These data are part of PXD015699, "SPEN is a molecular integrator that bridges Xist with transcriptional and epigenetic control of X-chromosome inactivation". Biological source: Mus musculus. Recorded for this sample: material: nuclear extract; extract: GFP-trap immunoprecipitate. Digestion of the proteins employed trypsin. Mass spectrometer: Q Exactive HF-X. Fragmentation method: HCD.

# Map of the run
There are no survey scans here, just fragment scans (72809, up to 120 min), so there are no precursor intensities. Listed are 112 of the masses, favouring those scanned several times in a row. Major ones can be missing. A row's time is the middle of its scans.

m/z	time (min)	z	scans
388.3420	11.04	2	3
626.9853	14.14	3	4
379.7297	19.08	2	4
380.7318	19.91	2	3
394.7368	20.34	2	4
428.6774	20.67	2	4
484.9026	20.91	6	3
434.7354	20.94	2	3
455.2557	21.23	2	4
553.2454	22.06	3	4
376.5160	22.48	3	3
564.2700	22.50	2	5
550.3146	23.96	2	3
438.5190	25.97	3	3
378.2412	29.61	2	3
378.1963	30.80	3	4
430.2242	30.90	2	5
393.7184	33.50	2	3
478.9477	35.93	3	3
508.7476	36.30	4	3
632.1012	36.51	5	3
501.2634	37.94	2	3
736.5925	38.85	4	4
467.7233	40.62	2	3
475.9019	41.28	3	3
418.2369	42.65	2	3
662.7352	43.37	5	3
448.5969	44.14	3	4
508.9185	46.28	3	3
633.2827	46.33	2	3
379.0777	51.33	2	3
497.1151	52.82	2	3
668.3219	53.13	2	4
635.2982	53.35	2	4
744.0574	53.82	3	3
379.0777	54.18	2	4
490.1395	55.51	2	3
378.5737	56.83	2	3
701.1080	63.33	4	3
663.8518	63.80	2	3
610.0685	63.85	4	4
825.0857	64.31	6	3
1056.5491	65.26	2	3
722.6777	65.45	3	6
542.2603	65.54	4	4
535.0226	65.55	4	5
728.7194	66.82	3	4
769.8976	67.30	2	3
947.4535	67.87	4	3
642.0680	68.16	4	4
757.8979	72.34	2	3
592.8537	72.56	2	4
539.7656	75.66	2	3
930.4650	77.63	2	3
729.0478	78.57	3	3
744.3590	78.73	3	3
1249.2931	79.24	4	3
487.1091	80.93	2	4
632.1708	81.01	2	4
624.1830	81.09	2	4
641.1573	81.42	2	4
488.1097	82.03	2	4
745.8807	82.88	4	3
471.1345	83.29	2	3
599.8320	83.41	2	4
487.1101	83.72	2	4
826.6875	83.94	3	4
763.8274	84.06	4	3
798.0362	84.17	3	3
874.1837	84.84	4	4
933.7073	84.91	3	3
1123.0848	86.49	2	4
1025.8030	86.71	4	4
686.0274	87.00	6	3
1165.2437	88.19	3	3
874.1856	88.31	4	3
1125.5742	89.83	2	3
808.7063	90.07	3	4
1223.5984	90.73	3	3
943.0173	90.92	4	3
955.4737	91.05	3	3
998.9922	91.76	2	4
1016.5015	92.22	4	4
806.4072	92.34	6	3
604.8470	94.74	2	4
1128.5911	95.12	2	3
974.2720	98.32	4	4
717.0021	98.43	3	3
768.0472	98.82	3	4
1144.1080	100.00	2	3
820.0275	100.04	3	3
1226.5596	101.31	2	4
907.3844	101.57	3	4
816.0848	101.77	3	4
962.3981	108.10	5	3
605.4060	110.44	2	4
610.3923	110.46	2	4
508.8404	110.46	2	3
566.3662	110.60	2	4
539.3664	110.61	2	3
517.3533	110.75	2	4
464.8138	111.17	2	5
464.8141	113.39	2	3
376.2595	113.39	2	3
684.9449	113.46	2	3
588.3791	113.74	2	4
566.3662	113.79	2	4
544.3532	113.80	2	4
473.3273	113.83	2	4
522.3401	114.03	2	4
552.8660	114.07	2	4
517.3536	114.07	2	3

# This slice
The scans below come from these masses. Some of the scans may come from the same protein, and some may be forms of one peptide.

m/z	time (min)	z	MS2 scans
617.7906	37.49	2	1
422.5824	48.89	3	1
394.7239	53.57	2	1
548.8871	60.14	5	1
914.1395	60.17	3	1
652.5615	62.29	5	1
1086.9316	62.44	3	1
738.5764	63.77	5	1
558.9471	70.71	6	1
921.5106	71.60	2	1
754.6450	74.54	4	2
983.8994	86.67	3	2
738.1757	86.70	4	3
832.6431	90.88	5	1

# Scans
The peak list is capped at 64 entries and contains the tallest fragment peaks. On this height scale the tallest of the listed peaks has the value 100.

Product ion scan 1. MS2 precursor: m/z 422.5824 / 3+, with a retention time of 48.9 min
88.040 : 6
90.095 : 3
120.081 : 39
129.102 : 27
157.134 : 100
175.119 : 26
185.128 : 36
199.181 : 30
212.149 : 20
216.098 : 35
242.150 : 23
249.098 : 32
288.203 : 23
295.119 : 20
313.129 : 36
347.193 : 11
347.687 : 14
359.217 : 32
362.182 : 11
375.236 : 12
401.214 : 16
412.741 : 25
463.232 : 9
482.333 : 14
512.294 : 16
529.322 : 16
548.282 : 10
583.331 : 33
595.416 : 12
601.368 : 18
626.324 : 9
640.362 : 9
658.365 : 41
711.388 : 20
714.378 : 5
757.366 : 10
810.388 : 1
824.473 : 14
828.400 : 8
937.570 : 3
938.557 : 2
Leading candidate: TNLLLQAHLSR
Assignment confidence: 99%
From: U5 small nuclear ribonucleoprotein 200 kDa helicase (Snrnp200, Q6P4T2)
What each peak is: [(175.119, "y1+"), (375.236, "y3+"), (512.294, "y4+"), (583.331, "y5+"), (711.388, "y6+"), (824.473, "y7+"), (412.741, "y7++"), (216.098, "b2+"), (347.193, "y6-H2O++"), (347.687, "y6-NH3++")]

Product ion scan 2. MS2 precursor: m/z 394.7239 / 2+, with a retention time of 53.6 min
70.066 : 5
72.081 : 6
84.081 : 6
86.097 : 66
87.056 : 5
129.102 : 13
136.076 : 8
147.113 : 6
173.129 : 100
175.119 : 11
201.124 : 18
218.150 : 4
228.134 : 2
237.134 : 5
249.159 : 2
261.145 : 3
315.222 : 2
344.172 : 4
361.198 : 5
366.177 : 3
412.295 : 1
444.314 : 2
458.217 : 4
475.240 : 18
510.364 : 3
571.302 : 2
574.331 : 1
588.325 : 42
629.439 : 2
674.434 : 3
Leading candidate: no peptide assigned

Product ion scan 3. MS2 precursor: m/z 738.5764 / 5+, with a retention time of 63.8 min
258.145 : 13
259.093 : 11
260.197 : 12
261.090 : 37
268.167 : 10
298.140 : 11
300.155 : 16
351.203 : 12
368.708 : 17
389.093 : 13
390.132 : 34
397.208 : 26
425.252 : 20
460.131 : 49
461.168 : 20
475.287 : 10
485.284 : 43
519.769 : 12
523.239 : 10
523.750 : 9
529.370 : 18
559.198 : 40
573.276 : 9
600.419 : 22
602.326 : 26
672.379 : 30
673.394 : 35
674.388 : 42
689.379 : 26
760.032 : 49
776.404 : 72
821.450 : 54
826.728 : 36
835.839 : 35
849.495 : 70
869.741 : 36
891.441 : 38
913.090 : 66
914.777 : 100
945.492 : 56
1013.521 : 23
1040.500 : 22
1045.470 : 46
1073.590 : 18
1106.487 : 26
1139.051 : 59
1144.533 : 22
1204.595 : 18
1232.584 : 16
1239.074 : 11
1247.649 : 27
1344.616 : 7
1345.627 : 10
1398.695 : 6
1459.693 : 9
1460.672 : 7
Leading candidate: LRHTEVLPAEEENDSLGTESSHGAGALESAAGVLIK at M+1
Assignment confidence: 60%
Could also be: other (40%)
From: Enhancer of mRNA-decapping protein 4 (Edc4, Q3UJB9), if the peptide is right
What each peak is: [(260.197, "y2+"), (529.370, "y5+"), (914.777, "y28+++"), (368.708, "b6++"), (849.495, "b7+"), (425.252, "b7++"), (258.145, "internal SLG"), (298.140, "internal PAE")]

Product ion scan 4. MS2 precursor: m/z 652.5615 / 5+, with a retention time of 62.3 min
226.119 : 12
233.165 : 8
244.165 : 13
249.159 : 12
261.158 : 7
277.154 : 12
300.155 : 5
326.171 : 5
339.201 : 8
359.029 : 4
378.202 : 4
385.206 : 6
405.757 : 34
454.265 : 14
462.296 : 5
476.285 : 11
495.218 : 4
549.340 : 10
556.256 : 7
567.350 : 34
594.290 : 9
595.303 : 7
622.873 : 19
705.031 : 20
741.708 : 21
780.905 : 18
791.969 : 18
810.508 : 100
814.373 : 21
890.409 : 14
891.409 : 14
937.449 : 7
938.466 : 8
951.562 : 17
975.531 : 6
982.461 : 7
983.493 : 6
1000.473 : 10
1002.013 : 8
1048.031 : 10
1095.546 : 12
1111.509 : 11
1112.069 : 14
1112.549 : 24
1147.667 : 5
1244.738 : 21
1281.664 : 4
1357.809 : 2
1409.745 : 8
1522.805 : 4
Leading candidate: GYEEVHVPALKPKPFGSEEQLLPVEKLPK
Assignment confidence: 90%
From: U5 small nuclear ribonucleoprotein 200 kDa helicase (Snrnp200, Q6P4T2)
What each peak is: [(244.165, "y2+"), (810.508, "y7+"), (405.757, "y7++"), (462.296, "y8++"), (814.373, "b7+"), (982.461, "b9+"), (1095.546, "b10+"), (1048.031, "b19++"), (1112.069, "b20++"), (741.708, "b20+++"), (326.171, "internal PVE"), (454.265, "internal PVEK"), (495.218, "internal EEVH"), (567.350, "internal PVEKL")]

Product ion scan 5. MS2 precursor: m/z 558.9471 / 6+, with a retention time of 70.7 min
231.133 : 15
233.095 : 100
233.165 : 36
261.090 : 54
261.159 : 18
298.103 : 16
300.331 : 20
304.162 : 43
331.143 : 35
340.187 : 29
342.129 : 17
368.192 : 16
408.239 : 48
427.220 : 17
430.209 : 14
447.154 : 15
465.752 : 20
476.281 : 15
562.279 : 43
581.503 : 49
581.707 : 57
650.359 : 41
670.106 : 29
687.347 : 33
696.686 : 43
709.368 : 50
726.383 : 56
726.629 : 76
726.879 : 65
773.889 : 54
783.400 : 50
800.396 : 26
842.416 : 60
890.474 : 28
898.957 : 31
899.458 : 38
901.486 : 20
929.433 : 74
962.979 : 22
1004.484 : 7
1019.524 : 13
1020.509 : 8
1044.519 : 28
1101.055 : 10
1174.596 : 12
Leading candidate: MEADPELSKFLYQLHETEKEDLIREER
Assignment confidence: 99%
From: U5 small nuclear ribonucleoprotein 200 kDa helicase (Snrnp200, Q6P4T2)
What each peak is: [(304.162, "y2+"), (408.239, "y6++"), (465.752, "y7++"), (709.368, "y11++"), (773.889, "y12++"), (842.416, "y13++"), (898.957, "y14++"), (962.979, "y15++"), (1044.519, "y16++"), (696.686, "y16+++"), (1101.055, "y17++"), (1174.596, "y18++"), (783.400, "y18+++"), (261.090, "b2+"), (447.154, "b4+"), (233.095, "a2+"), (233.165, "internal FL-CO"), (261.159, "internal FL"), (340.187, "internal PEL"), (342.129, "internal DPE"), (427.220, "internal PELS"), (899.458, "y14++ M+1")]

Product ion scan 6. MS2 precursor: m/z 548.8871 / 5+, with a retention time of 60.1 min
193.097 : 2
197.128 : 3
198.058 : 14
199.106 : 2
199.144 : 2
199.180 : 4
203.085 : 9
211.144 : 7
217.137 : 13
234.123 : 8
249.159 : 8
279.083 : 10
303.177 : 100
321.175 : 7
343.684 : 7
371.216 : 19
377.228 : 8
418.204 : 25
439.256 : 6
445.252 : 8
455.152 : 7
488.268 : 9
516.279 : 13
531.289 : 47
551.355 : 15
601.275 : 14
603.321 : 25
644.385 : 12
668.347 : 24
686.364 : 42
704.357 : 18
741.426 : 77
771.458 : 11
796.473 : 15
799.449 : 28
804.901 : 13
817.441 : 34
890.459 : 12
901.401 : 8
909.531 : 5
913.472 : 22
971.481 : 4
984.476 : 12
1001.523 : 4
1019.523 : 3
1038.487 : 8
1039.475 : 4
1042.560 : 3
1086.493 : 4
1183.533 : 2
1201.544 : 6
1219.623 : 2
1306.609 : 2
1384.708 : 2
Leading candidate: MLRSPTLYGISHDDLKGDPLLDQR
Assignment confidence: 99%
From: U5 small nuclear ribonucleoprotein 200 kDa helicase (Snrnp200, Q6P4T2)
What each peak is: [(303.177, "y2+"), (418.204, "y3+"), (531.289, "y4+"), (741.426, "y6+"), (371.216, "y6++"), (913.472, "y8+"), (1384.708, "y12+"), (804.901, "y14++"), (971.481, "y17++"), (488.268, "b4+"), (686.364, "b6+"), (343.684, "b6++"), (799.449, "b7+"), (1019.523, "b9+"), (1219.623, "b22++"), (668.347, "b6-H2O+"), (1001.523, "b9-H2O+"), (217.137, "a2+"), (771.458, "a7+"), (199.106, "internal PT"), (211.144, "internal PL"), (439.256, "internal DPLL"), (455.152, "internal SHDD")]

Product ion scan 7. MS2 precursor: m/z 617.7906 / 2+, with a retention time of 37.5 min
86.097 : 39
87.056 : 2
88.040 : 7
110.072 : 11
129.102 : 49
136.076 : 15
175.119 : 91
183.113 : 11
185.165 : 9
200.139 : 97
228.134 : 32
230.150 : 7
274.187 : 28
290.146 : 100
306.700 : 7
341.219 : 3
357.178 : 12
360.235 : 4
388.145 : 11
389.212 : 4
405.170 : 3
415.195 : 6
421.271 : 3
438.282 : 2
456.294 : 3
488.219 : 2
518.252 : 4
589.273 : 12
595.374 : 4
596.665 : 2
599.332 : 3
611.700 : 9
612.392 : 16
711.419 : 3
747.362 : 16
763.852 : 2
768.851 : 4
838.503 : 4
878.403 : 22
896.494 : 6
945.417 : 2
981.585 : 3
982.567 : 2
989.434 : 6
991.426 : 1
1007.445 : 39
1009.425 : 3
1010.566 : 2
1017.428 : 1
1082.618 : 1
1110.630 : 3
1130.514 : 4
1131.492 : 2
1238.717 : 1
Leading candidate: NIEMTQEDVR
Assignment confidence: 99%
From: U5 small nuclear ribonucleoprotein 200 kDa helicase (Snrnp200, Q6P4T2)
What each peak is: [(175.119, "y1+"), (274.187, "y2+"), (389.212, "y3+"), (518.252, "y4+"), (747.362, "y6+"), (878.403, "y7+"), (1007.445, "y8+"), (228.134, "b2+"), (357.178, "b3+"), (488.219, "b4+"), (589.273, "b5+"), (989.434, "y8-H2O+"), (87.056, "a1+"), (200.139, "a2+"), (86.097, "L/I immonium"), (88.040, "D immonium")]
Probably co-isolated: VLRDNIQGITKPAIRR, charge 3, m/z 617.37; its peaks: y5+ 612.392, b6+ 711.419, b8+ 896.494, b10+ 1110.630, b11+ 1238.717

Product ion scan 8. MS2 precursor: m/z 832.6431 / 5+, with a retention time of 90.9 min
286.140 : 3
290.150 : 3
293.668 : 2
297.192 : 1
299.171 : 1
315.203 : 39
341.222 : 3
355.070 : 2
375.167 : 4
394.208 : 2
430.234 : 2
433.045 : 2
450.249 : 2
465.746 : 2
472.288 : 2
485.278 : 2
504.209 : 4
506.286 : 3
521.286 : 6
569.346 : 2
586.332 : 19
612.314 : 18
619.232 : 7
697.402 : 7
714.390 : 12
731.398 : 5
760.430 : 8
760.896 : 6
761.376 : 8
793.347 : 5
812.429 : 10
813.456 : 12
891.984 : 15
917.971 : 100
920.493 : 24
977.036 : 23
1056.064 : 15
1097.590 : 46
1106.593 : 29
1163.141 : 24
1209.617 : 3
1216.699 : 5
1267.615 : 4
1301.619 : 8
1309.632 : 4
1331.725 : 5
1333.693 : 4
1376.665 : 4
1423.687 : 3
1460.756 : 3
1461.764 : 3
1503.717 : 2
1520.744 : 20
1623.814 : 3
Leading candidate: AIRNIEMTQEDVRLIGLSATLPNYEDVATFLRVDPAK
Assignment confidence: 90%
From: U5 small nuclear ribonucleoprotein 200 kDa helicase (Snrnp200, Q6P4T2)
What each peak is: [(315.203, "y3+"), (430.234, "y4+"), (1216.699, "y11+"), (1331.725, "y12+"), (1460.756, "y13+"), (1623.814, "y14+"), (812.429, "y14++"), (917.971, "y16++"), (612.314, "y16+++"), (697.402, "b6+"), (1301.619, "b11+"), (891.984, "b15++"), (920.493, "b16++"), (977.036, "b17++"), (1056.064, "b19++"), (1106.593, "b20++"), (1163.141, "b21++"), (297.192, "y3-H2O+"), (1097.590, "b20-H2O++"), (286.140, "internal DVA"), (375.167, "internal PNY"), (504.209, "internal PNYE"), (1461.764, "y13+ M+1")]

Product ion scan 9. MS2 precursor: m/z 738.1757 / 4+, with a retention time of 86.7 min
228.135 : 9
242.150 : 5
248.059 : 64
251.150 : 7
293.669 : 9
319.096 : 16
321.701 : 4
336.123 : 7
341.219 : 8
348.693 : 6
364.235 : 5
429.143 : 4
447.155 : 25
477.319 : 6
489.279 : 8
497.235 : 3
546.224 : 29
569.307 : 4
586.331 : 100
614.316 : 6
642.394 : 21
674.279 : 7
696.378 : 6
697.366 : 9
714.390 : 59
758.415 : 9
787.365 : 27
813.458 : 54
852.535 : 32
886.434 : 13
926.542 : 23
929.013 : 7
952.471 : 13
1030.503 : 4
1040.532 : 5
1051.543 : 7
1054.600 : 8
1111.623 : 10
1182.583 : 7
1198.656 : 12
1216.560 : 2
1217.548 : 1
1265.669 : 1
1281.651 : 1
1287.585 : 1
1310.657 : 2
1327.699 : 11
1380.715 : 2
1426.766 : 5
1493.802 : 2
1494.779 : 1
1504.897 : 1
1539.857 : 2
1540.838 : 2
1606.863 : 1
Leading candidate: HLILPEKYPPPTELLDLQPLPVSALR
Assignment confidence: 90%
From: U5 small nuclear ribonucleoprotein 200 kDa helicase (Snrnp200, Q6P4T2)
What each peak is: [(642.394, "y6+"), (321.701, "y6++"), (852.535, "y8+"), (251.150, "b2+"), (364.235, "b3+"), (477.319, "b4+"), (758.415, "b13++"), (929.013, "b16++"), (489.279, "b8-NH3++"), (586.331, "b10-NH3++")]

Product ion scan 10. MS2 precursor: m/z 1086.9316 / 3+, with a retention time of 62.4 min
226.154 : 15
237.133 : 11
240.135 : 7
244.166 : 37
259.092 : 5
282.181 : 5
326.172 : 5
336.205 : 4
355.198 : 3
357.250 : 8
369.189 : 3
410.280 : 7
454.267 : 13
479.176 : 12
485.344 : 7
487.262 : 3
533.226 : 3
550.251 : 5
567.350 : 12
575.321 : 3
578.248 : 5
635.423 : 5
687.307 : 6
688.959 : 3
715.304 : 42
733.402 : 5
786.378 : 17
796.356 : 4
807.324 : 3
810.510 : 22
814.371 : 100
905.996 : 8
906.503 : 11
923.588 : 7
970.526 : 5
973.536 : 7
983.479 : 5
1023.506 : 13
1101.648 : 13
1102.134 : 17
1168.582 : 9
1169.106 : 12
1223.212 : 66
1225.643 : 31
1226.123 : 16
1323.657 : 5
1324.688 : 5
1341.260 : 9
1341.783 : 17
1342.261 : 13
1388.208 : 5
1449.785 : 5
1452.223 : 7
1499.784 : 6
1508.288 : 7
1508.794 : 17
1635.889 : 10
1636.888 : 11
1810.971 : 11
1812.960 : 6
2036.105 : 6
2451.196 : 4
The same neutral mass as scan 4, at another charge and at about the same time. Shared peaks include scan 4's b7+, y2+ and y7+.
Leading candidate: GYEEVHVPALKPKPFGSEEQLLPVEKLPK
Assignment confidence: 90%
From: U5 small nuclear ribonucleoprotein 200 kDa helicase (Snrnp200, Q6P4T2)
What each peak is: [(244.166, "y2+"), (357.250, "y3+"), (485.344, "y4+"), (810.510, "y7+"), (923.588, "y8+"), (1810.971, "y16+"), (905.996, "y16++"), (2036.105, "y18+"), (1223.212, "y22++"), (1341.260, "y24++"), (479.176, "b4+"), (578.248, "b5+"), (715.304, "b6+"), (814.371, "b7+"), (1168.582, "b21++"), (1508.288, "b27++"), (226.154, "y2-H2O+"), (796.356, "b7-H2O+"), (1499.784, "b27-NH3++"), (550.251, "a5+"), (687.307, "a6+"), (786.378, "a7+"), (237.133, "internal VH"), (259.092, "internal EE"), (282.181, "internal PAL"), (326.172, "internal PVE"), (454.267, "internal PVEK"), (567.350, "internal PVEKL"), (635.423, "internal PALKPK"), (906.503, "y16++ M+1"), (1508.794, "b27++ M+1")]

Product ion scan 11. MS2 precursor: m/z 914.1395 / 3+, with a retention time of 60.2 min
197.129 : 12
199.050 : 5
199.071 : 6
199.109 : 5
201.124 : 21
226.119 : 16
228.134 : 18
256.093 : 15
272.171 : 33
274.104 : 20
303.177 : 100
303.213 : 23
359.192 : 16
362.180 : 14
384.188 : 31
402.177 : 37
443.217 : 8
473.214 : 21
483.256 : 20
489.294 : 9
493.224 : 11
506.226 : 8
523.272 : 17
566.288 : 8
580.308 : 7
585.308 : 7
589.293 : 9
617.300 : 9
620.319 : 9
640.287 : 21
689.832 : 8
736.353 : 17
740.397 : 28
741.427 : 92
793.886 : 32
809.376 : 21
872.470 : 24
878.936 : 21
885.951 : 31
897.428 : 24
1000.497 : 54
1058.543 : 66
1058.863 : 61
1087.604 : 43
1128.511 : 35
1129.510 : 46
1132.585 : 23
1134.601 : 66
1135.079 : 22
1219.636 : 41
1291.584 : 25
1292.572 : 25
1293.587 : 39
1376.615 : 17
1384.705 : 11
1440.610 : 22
The same neutral mass as scan 6, in a different charge state and at about the same time. Shared peaks include scan 6's y2+, y6+ and y12+.
Leading candidate: MLRSPTLYGISHDDLKGDPLLDQR
Assignment confidence: 90%
From: U5 small nuclear ribonucleoprotein 200 kDa helicase (Snrnp200, Q6P4T2)
What each peak is: [(303.177, "y2+"), (741.427, "y6+"), (1384.705, "y12+"), (201.124, "b3++"), (585.308, "b5+"), (1219.636, "b11+"), (793.886, "b14++"), (1000.497, "b18++")]

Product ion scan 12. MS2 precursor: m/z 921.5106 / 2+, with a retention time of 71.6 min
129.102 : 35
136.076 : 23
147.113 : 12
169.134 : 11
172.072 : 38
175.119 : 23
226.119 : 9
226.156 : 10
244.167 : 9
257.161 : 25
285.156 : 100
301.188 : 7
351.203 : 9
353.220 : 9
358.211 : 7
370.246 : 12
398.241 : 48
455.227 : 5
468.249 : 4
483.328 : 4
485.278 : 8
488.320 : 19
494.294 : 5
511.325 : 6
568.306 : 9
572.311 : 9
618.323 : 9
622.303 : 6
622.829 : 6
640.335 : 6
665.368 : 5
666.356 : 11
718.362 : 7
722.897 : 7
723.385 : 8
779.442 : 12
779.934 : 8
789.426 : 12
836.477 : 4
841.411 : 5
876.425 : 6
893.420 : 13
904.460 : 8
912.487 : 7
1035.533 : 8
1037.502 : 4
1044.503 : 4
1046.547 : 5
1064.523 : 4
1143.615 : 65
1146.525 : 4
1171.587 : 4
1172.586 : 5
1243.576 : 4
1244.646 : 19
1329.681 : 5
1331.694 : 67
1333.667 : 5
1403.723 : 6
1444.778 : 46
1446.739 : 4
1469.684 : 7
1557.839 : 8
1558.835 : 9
Leading candidate: GNIIISTPEKWDILSR
Assignment confidence: 99%
From: U5 small nuclear ribonucleoprotein 200 kDa helicase (Snrnp200, Q6P4T2)
What each peak is: [(175.119, "y1+"), (488.320, "y4+"), (789.426, "y6+"), (1143.615, "y9+"), (572.311, "y9++"), (1244.646, "y10+"), (622.829, "y10++"), (1331.694, "y11+"), (666.356, "y11++"), (1444.778, "y12+"), (722.897, "y12++"), (779.442, "y13++"), (172.072, "b2+"), (285.156, "b3+"), (398.241, "b4+"), (511.325, "b5+"), (358.211, "y3-NH3+"), (494.294, "b5-NH3+"), (257.161, "a3+"), (370.246, "a4+"), (483.328, "a5+")]

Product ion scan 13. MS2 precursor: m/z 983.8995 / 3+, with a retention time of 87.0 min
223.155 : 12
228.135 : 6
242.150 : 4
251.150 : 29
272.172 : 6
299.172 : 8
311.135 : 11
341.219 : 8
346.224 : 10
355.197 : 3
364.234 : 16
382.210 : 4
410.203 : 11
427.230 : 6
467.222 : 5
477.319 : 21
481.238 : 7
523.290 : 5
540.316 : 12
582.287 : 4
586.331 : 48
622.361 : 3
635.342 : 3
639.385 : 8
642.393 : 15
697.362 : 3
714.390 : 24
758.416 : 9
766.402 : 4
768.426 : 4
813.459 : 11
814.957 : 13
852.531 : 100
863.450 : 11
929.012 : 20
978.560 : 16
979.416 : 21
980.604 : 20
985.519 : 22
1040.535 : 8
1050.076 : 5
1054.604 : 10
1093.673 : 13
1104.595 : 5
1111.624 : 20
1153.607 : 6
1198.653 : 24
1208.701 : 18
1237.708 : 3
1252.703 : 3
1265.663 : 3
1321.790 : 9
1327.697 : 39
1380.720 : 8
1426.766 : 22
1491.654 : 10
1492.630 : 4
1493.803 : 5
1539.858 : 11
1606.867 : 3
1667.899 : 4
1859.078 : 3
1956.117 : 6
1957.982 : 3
Same neutral mass as scan 9, in a different charge state and at about the same time. Recurring here: that scan's b2+, b3+, b4+, b13++, b16++, y6+ and y8+.
Leading candidate: HLILPEKYPPPTELLDLQPLPVSALR
Assignment confidence: 99%
From: U5 small nuclear ribonucleoprotein 200 kDa helicase (Snrnp200, Q6P4T2)
What each peak is: [(642.393, "y6+"), (852.531, "y8+"), (1093.673, "y10+"), (1208.701, "y11+"), (1321.790, "y12+"), (1859.078, "y17+"), (1956.117, "y18+"), (978.560, "y18++"), (251.150, "b2+"), (364.234, "b3+"), (477.319, "b4+"), (758.416, "b13++"), (814.957, "b14++"), (929.012, "b16++"), (1252.703, "b22++"), (346.224, "b3-H2O+"), (586.331, "b10-NH3++"), (223.155, "a2+"), (242.150, "internal LQ"), (355.197, "internal PEK"), (635.342, "internal PPPTEL")]

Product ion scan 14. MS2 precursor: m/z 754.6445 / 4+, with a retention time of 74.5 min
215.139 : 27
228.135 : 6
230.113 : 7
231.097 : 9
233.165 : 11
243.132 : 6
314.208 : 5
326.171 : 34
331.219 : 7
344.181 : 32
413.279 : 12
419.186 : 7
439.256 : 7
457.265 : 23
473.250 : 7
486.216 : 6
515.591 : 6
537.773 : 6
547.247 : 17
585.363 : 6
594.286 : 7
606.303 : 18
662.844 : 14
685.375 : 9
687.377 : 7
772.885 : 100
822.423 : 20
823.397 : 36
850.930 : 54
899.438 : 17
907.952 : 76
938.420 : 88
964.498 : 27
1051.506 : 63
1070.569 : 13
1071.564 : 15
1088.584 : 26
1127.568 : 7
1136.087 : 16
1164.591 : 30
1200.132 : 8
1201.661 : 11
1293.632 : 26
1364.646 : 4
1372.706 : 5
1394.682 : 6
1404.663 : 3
Leading candidate: LSDSTLKETLLNGVGYLHEGLSPMERR
Assignment confidence: 99%
From: U5 small nuclear ribonucleoprotein 200 kDa helicase (Snrnp200, Q6P4T2)
What each peak is: [(331.219, "y2+"), (473.250, "y8++"), (537.773, "y9++"), (606.303, "y10++"), (662.844, "y11++"), (772.885, "y13++"), (515.591, "y13+++"), (822.423, "y14++"), (850.930, "y15++"), (907.952, "y16++"), (964.498, "y17++"), (1071.564, "y19++"), (1136.087, "y20++"), (1200.132, "y21++"), (1088.584, "b10+"), (1201.661, "b11+"), (1372.706, "b13+"), (1164.591, "b22++"), (899.438, "y16-NH3++"), (1127.568, "y20-NH3++"), (486.216, "b5-H2O+"), (1070.569, "b10-H2O+"), (215.139, "internal TL"), (228.135, "internal LN"), (231.097, "internal ET"), (326.171, "internal ETL-H2O"), (344.181, "internal ETL"), (457.265, "internal ETLL")]

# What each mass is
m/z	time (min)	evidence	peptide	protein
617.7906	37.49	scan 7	NIEMTQEDVR	Snrnp200
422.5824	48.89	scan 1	TNLLLQAHLSR	Snrnp200
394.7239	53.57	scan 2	unknown	-
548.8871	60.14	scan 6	MLRSPTLYGISHDDLKGDPLLDQR	Snrnp200
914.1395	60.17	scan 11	MLRSPTLYGISHDDLKGDPLLDQR	Snrnp200
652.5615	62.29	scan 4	GYEEVHVPALKPKPFGSEEQLLPVEKLPK	Snrnp200
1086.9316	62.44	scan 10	GYEEVHVPALKPKPFGSEEQLLPVEKLPK	Snrnp200
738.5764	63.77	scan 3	LRHTEVLPAEEENDSLGTESSHGAGALESAAGVLIK at M+1 (uncertain)	Edc4, if the peptide is right
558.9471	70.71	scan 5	MEADPELSKFLYQLHETEKEDLIREER	Snrnp200
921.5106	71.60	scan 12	GNIIISTPEKWDILSR	Snrnp200
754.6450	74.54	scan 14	LSDSTLKETLLNGVGYLHEGLSPMERR	Snrnp200
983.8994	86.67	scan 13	HLILPEKYPPPTELLDLQPLPVSALR	Snrnp200
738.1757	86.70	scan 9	HLILPEKYPPPTELLDLQPLPVSALR	Snrnp200
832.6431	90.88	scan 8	AIRNIEMTQEDVRLIGLSATLPNYEDVATFLRVDPAK	Snrnp200

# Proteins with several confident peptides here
- Scans 1, 4, 5, 6, 7, 8, 9, 10, 11, 12, 13 and 14: 9 peptides of U5 small nuclear ribonucleoprotein 200 kDa helicase (Snrnp200, Q6P4T2). These scans cover residues 350-376, 441-469, 635-671, 929-952, 1288-1313, 1422-1437, 1604-1630 and 1891-1901 of its 2136 residues.